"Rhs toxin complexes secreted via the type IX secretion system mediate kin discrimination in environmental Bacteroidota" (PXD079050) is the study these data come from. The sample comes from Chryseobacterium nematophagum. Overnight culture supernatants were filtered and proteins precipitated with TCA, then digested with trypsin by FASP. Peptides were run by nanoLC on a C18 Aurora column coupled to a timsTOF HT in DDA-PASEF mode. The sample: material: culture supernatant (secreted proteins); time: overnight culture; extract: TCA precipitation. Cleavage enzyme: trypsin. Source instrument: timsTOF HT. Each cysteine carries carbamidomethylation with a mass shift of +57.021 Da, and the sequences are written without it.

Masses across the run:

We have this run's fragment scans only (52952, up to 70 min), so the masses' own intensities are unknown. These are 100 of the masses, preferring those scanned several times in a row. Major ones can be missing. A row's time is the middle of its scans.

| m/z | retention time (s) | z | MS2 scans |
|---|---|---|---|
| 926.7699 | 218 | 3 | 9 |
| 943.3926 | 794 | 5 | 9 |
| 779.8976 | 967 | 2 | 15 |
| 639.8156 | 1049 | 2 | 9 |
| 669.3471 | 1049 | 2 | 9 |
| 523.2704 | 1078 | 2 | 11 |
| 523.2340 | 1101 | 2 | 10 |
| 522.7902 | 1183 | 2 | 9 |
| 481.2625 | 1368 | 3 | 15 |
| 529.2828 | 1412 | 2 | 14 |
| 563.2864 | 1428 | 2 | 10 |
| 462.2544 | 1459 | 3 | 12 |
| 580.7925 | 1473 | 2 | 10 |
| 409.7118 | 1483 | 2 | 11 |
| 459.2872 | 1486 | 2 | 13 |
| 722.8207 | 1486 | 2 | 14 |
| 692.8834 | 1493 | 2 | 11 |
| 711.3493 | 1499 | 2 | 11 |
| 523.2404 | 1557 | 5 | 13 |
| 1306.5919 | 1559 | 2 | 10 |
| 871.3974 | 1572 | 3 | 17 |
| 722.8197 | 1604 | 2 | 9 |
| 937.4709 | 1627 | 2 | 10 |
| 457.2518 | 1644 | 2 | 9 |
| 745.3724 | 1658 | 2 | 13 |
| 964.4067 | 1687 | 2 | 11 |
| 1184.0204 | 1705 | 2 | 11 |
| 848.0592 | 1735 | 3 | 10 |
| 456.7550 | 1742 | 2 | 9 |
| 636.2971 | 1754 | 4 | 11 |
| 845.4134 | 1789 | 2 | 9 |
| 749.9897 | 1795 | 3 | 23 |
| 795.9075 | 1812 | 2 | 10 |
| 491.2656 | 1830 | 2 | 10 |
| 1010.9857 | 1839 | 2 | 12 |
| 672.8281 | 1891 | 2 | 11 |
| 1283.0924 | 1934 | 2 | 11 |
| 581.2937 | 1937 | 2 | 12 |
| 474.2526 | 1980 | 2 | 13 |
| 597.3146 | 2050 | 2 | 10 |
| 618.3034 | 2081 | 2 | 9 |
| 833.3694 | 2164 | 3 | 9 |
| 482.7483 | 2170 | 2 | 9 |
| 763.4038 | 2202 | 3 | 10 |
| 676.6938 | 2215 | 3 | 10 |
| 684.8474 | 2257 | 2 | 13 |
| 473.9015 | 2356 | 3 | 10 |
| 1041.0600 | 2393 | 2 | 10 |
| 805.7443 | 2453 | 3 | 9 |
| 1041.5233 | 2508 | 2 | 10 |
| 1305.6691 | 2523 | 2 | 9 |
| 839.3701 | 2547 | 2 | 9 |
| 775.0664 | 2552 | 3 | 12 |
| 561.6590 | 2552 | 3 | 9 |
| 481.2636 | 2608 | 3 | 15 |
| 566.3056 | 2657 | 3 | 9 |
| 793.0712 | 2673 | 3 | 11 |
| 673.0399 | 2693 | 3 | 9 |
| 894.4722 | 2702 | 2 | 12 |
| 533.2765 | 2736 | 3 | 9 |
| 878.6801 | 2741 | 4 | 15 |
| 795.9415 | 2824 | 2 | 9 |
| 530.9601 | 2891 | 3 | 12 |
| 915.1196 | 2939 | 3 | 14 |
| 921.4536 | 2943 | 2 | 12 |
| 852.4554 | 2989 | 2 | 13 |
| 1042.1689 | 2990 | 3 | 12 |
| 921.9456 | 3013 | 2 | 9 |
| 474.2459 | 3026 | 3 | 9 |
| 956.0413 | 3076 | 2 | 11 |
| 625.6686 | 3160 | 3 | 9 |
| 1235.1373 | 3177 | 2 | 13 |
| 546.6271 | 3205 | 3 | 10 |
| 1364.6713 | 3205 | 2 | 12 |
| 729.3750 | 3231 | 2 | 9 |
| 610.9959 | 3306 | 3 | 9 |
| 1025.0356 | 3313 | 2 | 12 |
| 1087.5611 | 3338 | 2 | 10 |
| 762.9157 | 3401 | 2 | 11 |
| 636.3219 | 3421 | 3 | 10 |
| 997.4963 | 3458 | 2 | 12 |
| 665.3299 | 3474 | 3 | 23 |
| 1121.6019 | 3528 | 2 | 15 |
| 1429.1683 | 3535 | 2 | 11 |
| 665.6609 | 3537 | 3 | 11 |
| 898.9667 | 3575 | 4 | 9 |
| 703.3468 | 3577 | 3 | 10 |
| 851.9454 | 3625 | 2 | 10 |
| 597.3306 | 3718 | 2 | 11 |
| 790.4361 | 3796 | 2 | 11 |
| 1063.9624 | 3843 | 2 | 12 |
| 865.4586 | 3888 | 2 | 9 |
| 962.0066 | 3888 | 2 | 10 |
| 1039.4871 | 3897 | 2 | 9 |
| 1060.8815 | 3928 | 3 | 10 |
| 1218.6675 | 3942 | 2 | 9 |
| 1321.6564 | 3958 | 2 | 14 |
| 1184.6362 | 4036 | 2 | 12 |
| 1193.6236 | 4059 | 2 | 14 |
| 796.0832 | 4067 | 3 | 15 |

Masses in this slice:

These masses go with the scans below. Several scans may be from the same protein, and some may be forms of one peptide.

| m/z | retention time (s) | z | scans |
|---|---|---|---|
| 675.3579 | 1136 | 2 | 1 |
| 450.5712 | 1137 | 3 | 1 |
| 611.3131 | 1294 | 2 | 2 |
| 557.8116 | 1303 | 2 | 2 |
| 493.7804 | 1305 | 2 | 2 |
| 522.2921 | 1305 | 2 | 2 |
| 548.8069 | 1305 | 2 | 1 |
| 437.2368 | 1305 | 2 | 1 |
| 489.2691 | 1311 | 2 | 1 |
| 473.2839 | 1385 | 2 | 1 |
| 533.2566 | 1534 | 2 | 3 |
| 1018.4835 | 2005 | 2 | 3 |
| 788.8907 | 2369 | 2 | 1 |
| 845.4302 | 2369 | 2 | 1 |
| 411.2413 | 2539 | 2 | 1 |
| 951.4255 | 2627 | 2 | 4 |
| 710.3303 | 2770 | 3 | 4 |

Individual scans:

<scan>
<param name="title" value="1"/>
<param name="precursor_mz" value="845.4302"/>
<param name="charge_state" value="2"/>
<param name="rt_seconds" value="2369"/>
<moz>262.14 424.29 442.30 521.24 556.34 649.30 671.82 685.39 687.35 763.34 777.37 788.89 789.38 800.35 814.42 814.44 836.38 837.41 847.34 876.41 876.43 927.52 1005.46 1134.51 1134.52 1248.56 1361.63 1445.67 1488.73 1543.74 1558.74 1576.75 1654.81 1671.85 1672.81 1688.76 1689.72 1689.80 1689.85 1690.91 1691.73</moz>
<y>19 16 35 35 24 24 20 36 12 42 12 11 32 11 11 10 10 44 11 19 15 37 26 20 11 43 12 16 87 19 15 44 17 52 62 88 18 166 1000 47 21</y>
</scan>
Matched peaks:
* 262.14 = y2
* 424.29 = b4-18
* 442.30 = b4
* 521.24 = y4
* 556.34 = b5
* 649.30 = y5
* 685.39 = b6
* 763.34 = y6
* 788.89 = y13^2+
* 814.42 = b7
* 876.43 = y7
* 927.52 = b8
* 1005.46 = y8
* 1134.51 = y9
* 1248.56 = y10
* 1361.63 = y11
* 1543.74 = b13
* 1558.74 = y13-18
* 1576.75 = y13
* 1689.85 = precursor
Sequence: LSKLNEEINQMQDK
Conf.: 0.99
Protein: OmpH family outer membrane protein (D1631_04805, A0A3M7LE65)

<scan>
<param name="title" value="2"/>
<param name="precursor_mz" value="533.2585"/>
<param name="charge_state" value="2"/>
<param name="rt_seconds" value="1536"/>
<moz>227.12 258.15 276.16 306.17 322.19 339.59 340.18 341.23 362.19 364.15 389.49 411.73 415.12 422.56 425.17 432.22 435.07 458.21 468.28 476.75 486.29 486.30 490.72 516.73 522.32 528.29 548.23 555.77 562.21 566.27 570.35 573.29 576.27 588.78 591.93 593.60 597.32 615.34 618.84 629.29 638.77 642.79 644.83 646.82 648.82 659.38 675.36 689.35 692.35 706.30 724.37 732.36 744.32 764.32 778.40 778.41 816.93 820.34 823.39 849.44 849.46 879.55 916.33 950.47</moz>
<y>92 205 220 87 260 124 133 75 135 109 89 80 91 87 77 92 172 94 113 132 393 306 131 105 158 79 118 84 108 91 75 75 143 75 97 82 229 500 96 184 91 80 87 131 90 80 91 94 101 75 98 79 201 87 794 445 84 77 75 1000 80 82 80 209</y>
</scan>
Matched peaks:
* 258.15 = y2-18
* 276.16 = y2
* 468.28 = y4-18
* 486.29 = y4
* 562.21 = b5-18
* 597.32 = y5-18
* 615.34 = y5
* 778.40 = y6
* 849.44 = y7
* 950.47 = y8
Sequence: DTAYEPIEK
Conf.: 0.99
Protein: OmpH family outer membrane protein (D1631_04805, A0A3M7LE65)

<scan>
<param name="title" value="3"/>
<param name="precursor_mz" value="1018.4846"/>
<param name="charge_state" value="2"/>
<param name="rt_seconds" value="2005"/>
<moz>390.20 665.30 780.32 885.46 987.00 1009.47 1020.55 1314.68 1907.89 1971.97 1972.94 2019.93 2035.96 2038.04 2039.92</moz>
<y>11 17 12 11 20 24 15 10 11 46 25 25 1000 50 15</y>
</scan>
Matched peaks:
* 390.20 = y3
* 665.30 = y5
* 780.32 = y6
* 885.46 = b8
* 1009.47 = precursor-18^2+
* 2035.96 = precursor
Sequence: EAELSKLNEEIN(deam)QM(ox)QDK
Conf.: 0.80
Competing matches: EAELSKLNEEINQ(deam)M(ox)QDK, probability 0.05
Protein: OmpH family outer membrane protein (D1631_04805, A0A3M7LE65)

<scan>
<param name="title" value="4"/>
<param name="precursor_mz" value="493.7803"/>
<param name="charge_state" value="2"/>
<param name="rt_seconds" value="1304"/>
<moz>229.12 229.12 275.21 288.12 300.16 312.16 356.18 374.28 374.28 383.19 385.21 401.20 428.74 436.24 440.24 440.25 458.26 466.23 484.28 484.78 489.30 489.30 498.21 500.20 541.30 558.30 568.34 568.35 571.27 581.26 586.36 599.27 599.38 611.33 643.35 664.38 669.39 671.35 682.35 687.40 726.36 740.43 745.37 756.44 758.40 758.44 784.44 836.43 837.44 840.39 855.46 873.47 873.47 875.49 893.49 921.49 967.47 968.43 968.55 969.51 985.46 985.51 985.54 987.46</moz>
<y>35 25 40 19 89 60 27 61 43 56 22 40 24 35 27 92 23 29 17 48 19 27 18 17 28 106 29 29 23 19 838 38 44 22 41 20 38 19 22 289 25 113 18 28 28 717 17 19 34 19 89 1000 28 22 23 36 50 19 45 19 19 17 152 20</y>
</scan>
Matched peaks:
* 229.12 = b2
* 275.21 = y2
* 300.16 = b3
* 312.16 = internal PDV
* 374.28 = y3
* 383.19 = b4-18
* 401.20 = b4
* 440.25 = internal PDVK
* 484.78 = precursor-18^2+
* 489.30 = y4
* 568.34 = y5-18
* 586.36 = y5
* 669.39 = y6-18
* 687.40 = y6
* 740.43 = y7-18
* 758.44 = y7
* 855.46 = y8-18
* 873.47 = y8
Sequence: IDATPDVKK
Conf.: 0.99
Protein: OmpH family outer membrane protein (D1631_04805, A0A3M7LE65)

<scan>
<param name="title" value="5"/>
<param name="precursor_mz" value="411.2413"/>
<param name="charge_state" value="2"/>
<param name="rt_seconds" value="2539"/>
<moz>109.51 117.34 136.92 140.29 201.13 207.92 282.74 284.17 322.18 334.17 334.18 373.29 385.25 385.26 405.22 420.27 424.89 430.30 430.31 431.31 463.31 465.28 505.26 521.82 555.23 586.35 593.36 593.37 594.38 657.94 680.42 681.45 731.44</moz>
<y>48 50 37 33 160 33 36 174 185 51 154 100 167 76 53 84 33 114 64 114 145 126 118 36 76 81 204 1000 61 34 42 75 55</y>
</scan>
Matched peaks: nothing assigned
Sequence: no peptide assigned

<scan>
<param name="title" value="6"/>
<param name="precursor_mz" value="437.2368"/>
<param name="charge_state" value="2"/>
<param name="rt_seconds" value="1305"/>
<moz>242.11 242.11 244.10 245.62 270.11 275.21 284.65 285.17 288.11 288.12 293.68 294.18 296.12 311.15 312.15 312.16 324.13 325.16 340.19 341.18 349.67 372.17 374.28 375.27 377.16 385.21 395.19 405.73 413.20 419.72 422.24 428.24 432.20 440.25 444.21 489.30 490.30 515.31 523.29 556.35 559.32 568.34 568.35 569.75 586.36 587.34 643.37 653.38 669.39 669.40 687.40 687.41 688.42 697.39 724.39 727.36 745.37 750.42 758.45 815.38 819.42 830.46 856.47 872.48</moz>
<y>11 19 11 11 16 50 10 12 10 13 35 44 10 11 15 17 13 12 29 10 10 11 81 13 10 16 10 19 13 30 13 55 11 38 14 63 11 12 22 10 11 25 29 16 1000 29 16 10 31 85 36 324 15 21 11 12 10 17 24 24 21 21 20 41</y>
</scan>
Compared with scan 4, this peptide measures about 113.09 Da lighter. The peaks in common include scan 4's y2, y3, y4, y5, y6 and y7. Moved by the same mass: scan 4's b4 to 288.12 (b3 here).
Matched peaks:
* 270.11 = b3-18
* 275.21 = y2
* 285.17 = y5-17^2+
* 288.12 = b3
* 293.68 = y5^2+
* 312.15 = internal PDV
* 374.28 = y3
* 413.20 = internal TPDV
* 428.24 = precursor-18^2+
* 440.25 = internal PDVK
* 489.30 = y4
* 568.35 = y5-18
* 586.36 = y5
* 669.39 = y6-18
* 687.41 = y6
* 727.36 = b7
* 758.45 = y7
Sequence: DATPDVKK
Conf.: 0.99
Protein: OmpH family outer membrane protein (D1631_04805, A0A3M7LE65)

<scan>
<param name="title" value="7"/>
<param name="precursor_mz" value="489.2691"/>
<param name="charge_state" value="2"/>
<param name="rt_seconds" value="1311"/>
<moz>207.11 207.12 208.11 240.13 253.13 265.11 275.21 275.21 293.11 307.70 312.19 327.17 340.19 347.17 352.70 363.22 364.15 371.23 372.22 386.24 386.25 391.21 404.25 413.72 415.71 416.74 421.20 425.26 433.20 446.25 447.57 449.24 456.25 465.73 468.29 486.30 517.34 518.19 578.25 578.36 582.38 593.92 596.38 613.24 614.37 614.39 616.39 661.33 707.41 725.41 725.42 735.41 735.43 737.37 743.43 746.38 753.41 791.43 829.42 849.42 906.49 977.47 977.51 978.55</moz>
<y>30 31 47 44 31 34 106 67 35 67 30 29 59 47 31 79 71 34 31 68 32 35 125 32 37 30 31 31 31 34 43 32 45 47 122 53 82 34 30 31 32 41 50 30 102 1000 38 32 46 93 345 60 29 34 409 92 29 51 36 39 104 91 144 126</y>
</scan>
Matched peaks:
* 207.11 = a2
* 275.21 = y2
* 307.70 = y5^2+
* 340.19 = internal EPI
* 363.22 = y6-18^2+
* 364.15 = b3
* 372.22 = y6^2+
* 386.24 = y3-18
* 404.25 = y3
* 468.29 = internal PIEK
* 517.34 = y4
* 596.38 = y5-18
* 614.39 = y5
* 725.42 = y6-18
* 743.43 = y6
* 906.49 = y7
Sequence: AYEPIEKK
Conf.: 0.99
Protein: OmpH family outer membrane protein (D1631_04805, A0A3M7LE65)

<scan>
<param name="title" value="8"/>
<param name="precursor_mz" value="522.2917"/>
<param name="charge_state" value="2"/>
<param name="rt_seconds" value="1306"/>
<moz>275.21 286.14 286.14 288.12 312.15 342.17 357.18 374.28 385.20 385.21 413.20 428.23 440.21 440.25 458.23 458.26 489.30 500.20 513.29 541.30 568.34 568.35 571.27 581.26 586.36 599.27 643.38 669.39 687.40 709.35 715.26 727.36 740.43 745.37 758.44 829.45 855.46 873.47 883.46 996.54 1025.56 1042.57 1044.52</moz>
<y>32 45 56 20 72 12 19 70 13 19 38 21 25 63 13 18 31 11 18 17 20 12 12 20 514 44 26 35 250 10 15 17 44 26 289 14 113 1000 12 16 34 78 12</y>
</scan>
Relative to scan 4, this peptide measures about 57.02 Da heavier. Shared peaks include scan 4's y2, y3, y4, y5, y6, y7 and y8. Moved by the same mass: scan 4's b2 to 286.14 (b3 here), b3 to 357.18 (b4 here), b4 to 458.23 (b5 here).
Matched peaks:
* 275.21 = y2
* 286.14 = b3
* 288.12 = internal DAT
* 312.15 = internal PDV
* 357.18 = b4
* 374.28 = y3
* 413.20 = internal TPDV
* 428.23 = y8-18^2+
* 440.21 = b5-18
* 440.25 = internal PDVK
* 458.23 = b5
* 489.30 = y4
* 513.29 = precursor-18^2+
* 568.35 = y5-18
* 586.36 = y5
* 669.39 = y6-18
* 687.40 = y6
* 740.43 = y7-18
* 758.44 = y7
* 855.46 = y8-18
* 873.47 = y8
Sequence: GIDATPDVKK
Conf.: 0.99
Protein: OmpH family outer membrane protein (D1631_04805, A0A3M7LE65)

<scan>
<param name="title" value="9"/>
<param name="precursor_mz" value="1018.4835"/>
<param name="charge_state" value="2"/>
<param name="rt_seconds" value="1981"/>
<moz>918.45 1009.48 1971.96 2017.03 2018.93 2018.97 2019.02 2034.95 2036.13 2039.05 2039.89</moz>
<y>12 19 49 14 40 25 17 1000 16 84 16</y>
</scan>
Matched peaks:
* 918.45 = y15^2+
* 1009.48 = precursor-18^2+
Sequence: EAELSKLNEEINQ(deam)M(ox)QDK
Conf.: 0.15
Competing matches: EAELSKLNEEINQM(ox)Q(deam)DK, probability 0.15; EAELSKLNEEIN(deam)QM(ox)QDK, probability 0.10; EAELSKLN(deam)EEINQM(ox)QDK, probability 0.10
Protein: OmpH family outer membrane protein (D1631_04805, A0A3M7LE65), if the peptide is right

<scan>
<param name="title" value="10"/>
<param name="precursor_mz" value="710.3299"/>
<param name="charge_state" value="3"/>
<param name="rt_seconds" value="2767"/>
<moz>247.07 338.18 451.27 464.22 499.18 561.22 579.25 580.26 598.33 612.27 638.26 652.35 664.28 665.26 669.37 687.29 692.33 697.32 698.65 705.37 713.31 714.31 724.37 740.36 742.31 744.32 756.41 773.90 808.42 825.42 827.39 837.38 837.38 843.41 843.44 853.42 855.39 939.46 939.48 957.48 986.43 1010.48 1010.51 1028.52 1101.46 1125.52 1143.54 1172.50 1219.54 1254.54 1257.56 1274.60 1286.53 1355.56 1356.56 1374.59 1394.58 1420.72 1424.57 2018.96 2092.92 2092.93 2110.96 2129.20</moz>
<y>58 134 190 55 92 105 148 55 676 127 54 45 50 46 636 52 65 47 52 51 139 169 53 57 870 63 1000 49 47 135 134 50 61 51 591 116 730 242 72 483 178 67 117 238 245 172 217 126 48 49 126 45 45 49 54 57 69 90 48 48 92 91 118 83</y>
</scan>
Matched peaks:
* 247.07 = internal MD
* 338.18 = y2
* 451.27 = y3
* 464.22 = b4
* 499.18 = internal GYDY
* 579.25 = b5
* 598.33 = y4
* 652.35 = y5-17
* 669.37 = y5
* 687.29 = b12^2+
* 714.31 = a6
* 742.31 = b6
* 756.41 = y6
* 825.42 = y7-18
* 827.39 = a7
* 837.38 = b7-18
* 843.44 = y7
* 855.39 = b7
* 957.48 = y8
* 986.43 = b8
* 1010.51 = y9-18
* 1028.52 = y9
* 1101.46 = b9
* 1143.54 = y10
* 1172.50 = b10
* 1257.56 = y11-17
* 1355.56 = b12-18
* 1356.56 = b12-18 13C
Sequence: DKGYDYIMDANSSAFIYR
Conf.: 0.99
Protein: OmpH family outer membrane protein (D1631_04805, A0A3M7LE65)

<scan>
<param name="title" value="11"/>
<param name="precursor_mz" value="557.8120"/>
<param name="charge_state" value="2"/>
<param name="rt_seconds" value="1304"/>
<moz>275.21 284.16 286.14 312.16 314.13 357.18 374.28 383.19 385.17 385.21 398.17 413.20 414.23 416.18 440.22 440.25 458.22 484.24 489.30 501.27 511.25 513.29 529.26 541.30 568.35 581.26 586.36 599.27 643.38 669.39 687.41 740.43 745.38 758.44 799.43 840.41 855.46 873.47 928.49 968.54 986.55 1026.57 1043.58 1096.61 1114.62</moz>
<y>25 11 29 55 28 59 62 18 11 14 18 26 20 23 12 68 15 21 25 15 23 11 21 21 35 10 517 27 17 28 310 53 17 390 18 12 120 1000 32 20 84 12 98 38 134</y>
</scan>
Against scan 8, this peptide measures about 71.04 Da heavier. Shared peaks include scan 8's y2, y3, y4, y5, y6, y7 and y8. Shifted by that mass: scan 8's b3 to 357.18 (b4 here), b5 to 529.26 (b6 here).
Matched peaks:
* 275.21 = y2
* 286.14 = internal GID
* 312.16 = internal PDV
* 357.18 = b4
* 374.28 = y3
* 385.17 = internal DATP
* 413.20 = internal TPDV
* 440.25 = internal PDVK
* 489.30 = y4
* 501.27 = a6
* 511.25 = b6-18
* 513.29 = y10-18^2+
* 529.26 = b6
* 568.35 = y5-18
* 586.36 = y5
* 669.39 = y6-18
* 687.41 = y6
* 740.43 = y7-18
* 758.44 = y7
* 840.41 = b9
* 855.46 = y8-18
* 873.47 = y8
* 968.54 = y9-18
* 986.55 = y9
* 1043.58 = y10
* 1114.62 = precursor
Sequence: AGIDATPDVKK
Conf.: 0.99
Protein: OmpH family outer membrane protein (D1631_04805, A0A3M7LE65)

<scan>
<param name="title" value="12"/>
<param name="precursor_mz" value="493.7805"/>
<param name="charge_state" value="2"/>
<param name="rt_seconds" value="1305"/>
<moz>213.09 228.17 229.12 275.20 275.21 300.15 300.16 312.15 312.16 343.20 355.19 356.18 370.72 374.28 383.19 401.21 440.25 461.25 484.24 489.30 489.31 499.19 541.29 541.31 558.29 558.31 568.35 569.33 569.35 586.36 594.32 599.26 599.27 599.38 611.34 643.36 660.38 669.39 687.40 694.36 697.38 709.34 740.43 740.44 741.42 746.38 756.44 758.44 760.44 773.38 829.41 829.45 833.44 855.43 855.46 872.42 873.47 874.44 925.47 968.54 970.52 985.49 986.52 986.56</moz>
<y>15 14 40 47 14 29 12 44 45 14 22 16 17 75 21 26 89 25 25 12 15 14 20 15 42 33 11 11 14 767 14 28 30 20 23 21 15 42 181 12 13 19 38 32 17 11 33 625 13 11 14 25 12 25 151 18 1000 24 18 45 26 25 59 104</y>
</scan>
Same precursor as scan 4 and at about the same time. Recurring here: scan 4's b4, y2, y3, y4, y5, y6, y7 and y8.
Matched peaks:
* 213.09 = internal PD
* 229.12 = b2
* 275.20 = y2
* 300.15 = b3
* 370.72 = y7-18^2+
* 374.28 = y3
* 383.19 = b4-18
* 401.21 = b4
* 440.25 = internal PDVK
* 489.30 = y4
* 568.35 = y5-18
* 569.33 = y5-17
* 586.36 = y5
* 669.39 = y6-18
* 687.40 = y6
* 740.43 = y7-18
* 741.42 = y7-17
* 758.44 = y7
* 855.46 = y8-18
* 873.47 = y8
Sequence: IDATPDVKK
Conf.: 0.99
Protein: OmpH family outer membrane protein (D1631_04805, A0A3M7LE65)

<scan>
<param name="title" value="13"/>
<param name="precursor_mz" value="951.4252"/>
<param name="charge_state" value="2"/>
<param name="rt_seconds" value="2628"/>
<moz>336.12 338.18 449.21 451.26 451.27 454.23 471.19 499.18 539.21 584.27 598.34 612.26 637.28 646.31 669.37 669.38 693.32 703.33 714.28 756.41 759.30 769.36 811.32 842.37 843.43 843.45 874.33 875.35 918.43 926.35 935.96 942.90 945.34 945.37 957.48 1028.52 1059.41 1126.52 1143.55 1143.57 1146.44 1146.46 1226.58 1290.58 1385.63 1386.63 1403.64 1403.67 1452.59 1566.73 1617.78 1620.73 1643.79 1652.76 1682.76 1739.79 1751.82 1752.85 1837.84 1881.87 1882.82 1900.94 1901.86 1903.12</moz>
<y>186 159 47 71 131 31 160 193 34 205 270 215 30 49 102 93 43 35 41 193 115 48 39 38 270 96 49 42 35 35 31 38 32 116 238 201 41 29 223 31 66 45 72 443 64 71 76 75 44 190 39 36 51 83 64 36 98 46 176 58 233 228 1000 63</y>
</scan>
Compared with scan 10, this peptide measures about 227.13 Da lighter. Shared peaks include scan 10's y3, y4, y5, y6, y7, y8, y9 and y10. Moved by the same mass: scan 10's b8 to 759.30 (b6 here), b9 to 874.33 (b7 here), b10 to 945.37 (b8 here).
Matched peaks:
* 336.12 = b3
* 338.18 = y2
* 451.26 = y3
* 471.19 = a4
* 499.18 = b4
* 584.27 = a5
* 598.34 = y4
* 612.26 = b5
* 637.28 = y11-17^2+
* 669.37 = y5
* 756.41 = y6
* 759.30 = b6
* 843.43 = y7
* 874.33 = b7
* 942.90 = precursor-17^2+
* 945.37 = b8
* 957.48 = y8
* 1028.52 = y9
* 1059.41 = b9
* 1126.52 = y10-17
* 1143.55 = y10
* 1146.44 = b10
* 1226.58 = y11-64
* 1290.58 = y11
* 1385.63 = y12-18
* 1386.63 = y12-17
* 1403.67 = y12
* 1566.73 = y13
Sequence: GYDYIM(ox)DANSSAFIYR
Conf.: 0.99
Protein: OmpH family outer membrane protein (D1631_04805, A0A3M7LE65)

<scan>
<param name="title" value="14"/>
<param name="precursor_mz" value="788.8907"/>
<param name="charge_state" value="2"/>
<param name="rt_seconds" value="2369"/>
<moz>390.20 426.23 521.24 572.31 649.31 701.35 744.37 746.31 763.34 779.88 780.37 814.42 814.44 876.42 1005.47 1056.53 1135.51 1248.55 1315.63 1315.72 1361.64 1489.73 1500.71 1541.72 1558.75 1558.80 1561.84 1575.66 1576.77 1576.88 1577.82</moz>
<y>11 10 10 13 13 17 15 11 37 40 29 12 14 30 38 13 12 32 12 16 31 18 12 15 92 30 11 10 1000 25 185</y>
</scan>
Relative to scan 1, this peptide measures about 113.08 Da lighter. Shared peaks include that scan's y4, y5, y6, y7, y8, y10 and y11. Shifted by that mass: scan 1's b6 to 572.31 (b5 here), b7 to 701.35 (b6 here), b8 to 814.44 (b7 here).
Matched peaks:
* 390.20 = y3
* 426.23 = b4-17
* 521.24 = y4
* 572.31 = b5
* 649.31 = y5
* 701.35 = b6
* 746.31 = y6-17
* 763.34 = y6
* 779.88 = precursor-18^2+
* 780.37 = precursor-17^2+
* 814.44 = b7
* 876.42 = y7
* 1005.47 = y8
* 1056.53 = b9
* 1248.55 = y10
* 1315.63 = b11
* 1361.64 = y11
* 1489.73 = y12
* 1576.77 = precursor
Sequence: SKLNEEINQMQDK
Conf.: 0.99
Protein: OmpH family outer membrane protein (D1631_04805, A0A3M7LE65)

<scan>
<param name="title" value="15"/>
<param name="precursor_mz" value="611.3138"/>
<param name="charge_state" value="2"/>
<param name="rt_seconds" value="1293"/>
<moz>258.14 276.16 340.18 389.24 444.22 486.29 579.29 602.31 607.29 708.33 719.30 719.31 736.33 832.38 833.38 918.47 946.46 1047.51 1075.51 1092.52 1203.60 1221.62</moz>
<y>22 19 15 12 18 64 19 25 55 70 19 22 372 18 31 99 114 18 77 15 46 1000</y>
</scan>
Matched peaks:
* 258.14 = y2-18
* 276.16 = y2
* 389.24 = y3
* 444.22 = b4
* 486.29 = y4
* 579.29 = a5
* 602.31 = precursor-18^2+
* 607.29 = b5
* 719.30 = b6-17
* 736.33 = b6
* 833.38 = b7
* 918.47 = a8
* 946.46 = b8
* 1047.51 = y9-18
* 1075.51 = b9
* 1221.62 = precursor
Sequence: RDTAYEPIEK
Conf.: 0.99
Protein: OmpH family outer membrane protein (D1631_04805, A0A3M7LE65)

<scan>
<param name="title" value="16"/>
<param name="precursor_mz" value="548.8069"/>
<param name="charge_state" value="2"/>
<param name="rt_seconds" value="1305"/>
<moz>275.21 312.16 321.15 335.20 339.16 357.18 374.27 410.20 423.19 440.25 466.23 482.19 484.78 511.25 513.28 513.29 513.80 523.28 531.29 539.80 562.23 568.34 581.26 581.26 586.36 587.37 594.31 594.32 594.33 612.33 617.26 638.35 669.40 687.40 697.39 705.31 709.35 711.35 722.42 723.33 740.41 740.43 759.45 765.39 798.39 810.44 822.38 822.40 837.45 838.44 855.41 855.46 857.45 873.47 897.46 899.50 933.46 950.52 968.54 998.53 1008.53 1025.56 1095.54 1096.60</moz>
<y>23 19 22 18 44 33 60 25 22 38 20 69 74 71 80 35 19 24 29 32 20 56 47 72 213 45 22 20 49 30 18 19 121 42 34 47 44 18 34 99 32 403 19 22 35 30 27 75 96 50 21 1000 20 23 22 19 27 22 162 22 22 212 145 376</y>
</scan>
Compared with scan 11, this peptide measures about 18.01 Da lighter. Shared peaks include scan 11's b4, y2, y3 and y5. Shifted by that mass: scan 11's b6 to 511.25, b9 to 822.40, y6 to 669.40, y7 to 740.43, y8 to 855.46.
Matched peaks:
* 275.21 = y2
* 335.20 = y6^2+
* 339.16 = b4-18
* 357.18 = b4
* 374.27 = y3
* 410.20 = b5-18
* 440.25 = internal PDVK
* 484.78 = y9^2+
* 511.25 = b6
* 513.28 = y10^2+
* 539.80 = precursor-18^2+
* 568.34 = y5-18
* 586.36 = y5
* 669.40 = y6
* 705.31 = b8-18
* 722.42 = y7-18
* 723.33 = b8
* 740.43 = y7
* 822.40 = b9
* 837.45 = y8-18
* 838.44 = y8-17
* 855.46 = y8
* 933.46 = b10-17
* 950.52 = y9-18
* 968.54 = y9
* 1008.53 = y10-17
* 1025.56 = y10
* 1096.60 = precursor
Sequence: AGIDAT(-h2o)PDVKK
Conf.: 0.90
Protein: OmpH family outer membrane protein (D1631_04805, A0A3M7LE65)

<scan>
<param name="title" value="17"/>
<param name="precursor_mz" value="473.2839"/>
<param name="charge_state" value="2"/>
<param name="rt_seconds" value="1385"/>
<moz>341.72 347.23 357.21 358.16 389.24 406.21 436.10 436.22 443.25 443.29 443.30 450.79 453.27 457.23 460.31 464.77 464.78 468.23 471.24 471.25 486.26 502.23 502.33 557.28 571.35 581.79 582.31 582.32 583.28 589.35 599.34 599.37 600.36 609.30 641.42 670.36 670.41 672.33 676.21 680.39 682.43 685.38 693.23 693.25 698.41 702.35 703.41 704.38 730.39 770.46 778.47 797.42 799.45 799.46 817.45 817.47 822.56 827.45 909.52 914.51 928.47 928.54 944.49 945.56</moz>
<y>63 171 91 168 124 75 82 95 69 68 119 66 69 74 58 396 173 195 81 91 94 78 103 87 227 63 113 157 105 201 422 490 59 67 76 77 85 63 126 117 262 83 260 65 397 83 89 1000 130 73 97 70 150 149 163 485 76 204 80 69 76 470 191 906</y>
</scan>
Matched peaks:
* 347.23 = y3
* 357.21 = b3
* 358.16 = internal LN(deam)E
* 443.25 = internal EIVT
* 443.29 = y4-17
* 460.31 = y4
* 464.77 = precursor-17^2+
* 471.25 = internal LN(deam)EI
* 486.26 = b4
* 571.35 = y5-18
* 582.31 = b5-17
* 589.35 = y5
* 599.34 = b5
* 670.41 = a6
* 680.39 = b6-18
* 698.41 = b6
* 704.38 = y6
* 799.45 = b7
* 817.47 = y7
* 945.56 = precursor
Sequence: KLN(deam)EIVTK
Conf.: 0.99
Protein: OmpH family outer membrane protein (D1631_04805, A0A3M7LE65)

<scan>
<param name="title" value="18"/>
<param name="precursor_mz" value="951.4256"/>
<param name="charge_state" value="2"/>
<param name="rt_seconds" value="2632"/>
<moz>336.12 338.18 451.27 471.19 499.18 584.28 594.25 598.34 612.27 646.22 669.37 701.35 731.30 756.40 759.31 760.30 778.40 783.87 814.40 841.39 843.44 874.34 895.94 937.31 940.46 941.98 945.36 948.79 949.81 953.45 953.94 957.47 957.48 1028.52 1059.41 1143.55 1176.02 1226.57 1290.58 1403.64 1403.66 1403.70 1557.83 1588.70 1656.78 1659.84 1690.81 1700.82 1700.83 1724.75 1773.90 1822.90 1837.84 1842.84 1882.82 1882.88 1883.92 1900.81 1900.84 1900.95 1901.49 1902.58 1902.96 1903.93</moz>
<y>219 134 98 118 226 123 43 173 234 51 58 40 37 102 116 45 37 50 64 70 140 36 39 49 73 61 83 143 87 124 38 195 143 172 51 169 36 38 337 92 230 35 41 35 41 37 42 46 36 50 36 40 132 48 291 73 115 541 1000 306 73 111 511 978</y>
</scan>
Same precursor as scan 13 and at about the same time. The peaks in common include that scan's y5, y6, y7, y8, y9, y10, y11 and y12.
Matched peaks:
* 336.12 = b3
* 338.18 = y2
* 451.27 = y3
* 471.19 = a4
* 499.18 = b4
* 584.28 = a5
* 594.25 = b5-18
* 598.34 = y4
* 612.27 = b5
* 669.37 = y5
* 756.40 = y6
* 759.31 = b6
* 783.87 = y13^2+
* 841.39 = y14^2+
* 843.44 = y7
* 874.34 = b7
* 940.46 = y8-17
* 945.36 = b8
* 957.48 = y8
* 1028.52 = y9
* 1059.41 = b9
* 1143.55 = y10
* 1290.58 = y11
* 1403.66 = y12
Sequence: GYDYIM(ox)DANSSAFIYR
Conf.: 0.99
Protein: OmpH family outer membrane protein (D1631_04805, A0A3M7LE65)

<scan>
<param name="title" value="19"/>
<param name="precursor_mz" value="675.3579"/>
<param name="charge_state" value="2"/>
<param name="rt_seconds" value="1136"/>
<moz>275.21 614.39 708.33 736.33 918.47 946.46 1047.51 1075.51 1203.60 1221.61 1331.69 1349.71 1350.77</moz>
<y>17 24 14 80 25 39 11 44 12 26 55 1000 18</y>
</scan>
Relative to scan 15, this peptide measures about 128.09 Da heavier. The peaks in common include that scan's b6, b8 and b9. Shifted by that mass: scan 15's y4 to 614.39 (y5 here).
Matched peaks:
* 275.21 = y2
* 614.39 = y5
* 708.33 = a6
* 736.33 = b6
* 918.47 = a8
* 946.46 = b8
* 1047.51 = a9
* 1075.51 = b9
* 1203.60 = b10
* 1349.71 = precursor
Sequence: RDTAYEPIEKK
Conf.: 0.90
Protein: OmpH family outer membrane protein (D1631_04805, A0A3M7LE65)

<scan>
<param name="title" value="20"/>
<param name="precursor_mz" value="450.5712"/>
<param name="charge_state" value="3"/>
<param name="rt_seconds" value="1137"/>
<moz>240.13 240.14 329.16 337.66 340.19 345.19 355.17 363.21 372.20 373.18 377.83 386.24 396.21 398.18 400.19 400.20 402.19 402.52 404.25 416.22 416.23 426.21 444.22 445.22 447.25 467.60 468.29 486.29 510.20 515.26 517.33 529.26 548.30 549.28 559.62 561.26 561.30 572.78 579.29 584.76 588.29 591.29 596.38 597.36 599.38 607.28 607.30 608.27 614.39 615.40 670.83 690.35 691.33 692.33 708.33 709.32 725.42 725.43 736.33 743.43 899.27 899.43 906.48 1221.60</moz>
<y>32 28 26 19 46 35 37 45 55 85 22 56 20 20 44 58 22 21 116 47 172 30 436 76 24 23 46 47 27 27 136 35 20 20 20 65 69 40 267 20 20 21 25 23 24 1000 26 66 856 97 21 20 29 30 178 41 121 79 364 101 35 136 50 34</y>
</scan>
Against scan 15, the neutral mass is about 128.08 Da heavier. Recurring here: that scan's b4, b5 and b6. Moved by the same mass: that scan's y3 to 517.33 (y4 here), y4 to 614.39 (y5 here).
Matched peaks:
* 340.19 = internal EPI
* 345.19 = a3
* 355.17 = b3-18
* 363.21 = y6-18^2+
* 373.18 = b3
* 386.24 = y3-18
* 404.25 = y3
* 416.23 = a4
* 426.21 = b4-18
* 444.22 = b4
* 517.33 = y4
* 579.29 = a5
* 596.38 = y5-18
* 597.36 = y5-17
* 607.28 = b5
* 614.39 = y5
* 708.33 = a6
* 725.42 = y6-18
* 736.33 = b6
* 743.43 = y6
Sequence: RDTAYEPIEKK
Conf.: 0.90
Protein: OmpH family outer membrane protein (D1631_04805, A0A3M7LE65)

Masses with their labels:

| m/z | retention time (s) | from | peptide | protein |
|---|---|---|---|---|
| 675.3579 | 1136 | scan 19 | RDTAYEPIEKK | OmpH family outer membrane protein (A0A3M7LE65) |
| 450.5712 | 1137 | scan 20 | RDTAYEPIEKK | OmpH family outer membrane protein (A0A3M7LE65) |
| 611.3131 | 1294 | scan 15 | RDTAYEPIEK | OmpH family outer membrane protein (A0A3M7LE65) |
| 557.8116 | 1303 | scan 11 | AGIDATPDVKK | OmpH family outer membrane protein (A0A3M7LE65) |
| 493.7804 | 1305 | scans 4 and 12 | IDATPDVKK | OmpH family outer membrane protein (A0A3M7LE65) |
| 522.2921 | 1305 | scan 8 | GIDATPDVKK | OmpH family outer membrane protein (A0A3M7LE65) |
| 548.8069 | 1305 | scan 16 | AGIDAT(-h2o)PDVKK | OmpH family outer membrane protein (A0A3M7LE65) |
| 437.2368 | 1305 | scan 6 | DATPDVKK | OmpH family outer membrane protein (A0A3M7LE65) |
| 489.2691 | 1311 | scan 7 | AYEPIEKK | OmpH family outer membrane protein (A0A3M7LE65) |
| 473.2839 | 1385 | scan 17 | KLN(deam)EIVTK | OmpH family outer membrane protein (A0A3M7LE65) |
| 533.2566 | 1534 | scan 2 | DTAYEPIEK | OmpH family outer membrane protein (A0A3M7LE65) |
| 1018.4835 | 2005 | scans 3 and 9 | EAELSKLNEEIN(deam)QM(ox)QDK (site uncertain) | OmpH family outer membrane protein (A0A3M7LE65) |
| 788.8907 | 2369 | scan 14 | SKLNEEINQMQDK | OmpH family outer membrane protein (A0A3M7LE65) |
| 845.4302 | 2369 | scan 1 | LSKLNEEINQMQDK | OmpH family outer membrane protein (A0A3M7LE65) |
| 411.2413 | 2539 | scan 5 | unlabelled | - |
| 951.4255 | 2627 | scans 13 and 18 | GYDYIM(ox)DANSSAFIYR | OmpH family outer membrane protein (A0A3M7LE65) |
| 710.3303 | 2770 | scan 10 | DKGYDYIMDANSSAFIYR | OmpH family outer membrane protein (A0A3M7LE65) |

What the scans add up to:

- Scans 1, 2, 3, 4, 6, 7, 8, 10, 11, 12, 13, 14, 15, 16, 17, 18, 19 and 20: 14 peptides of OmpH family outer membrane protein (D1631_04805, A0A3M7LE65). These scans cover residues 88-104, 113-130 and 134-162 of its 166 residues. Scan 9 may belong here too.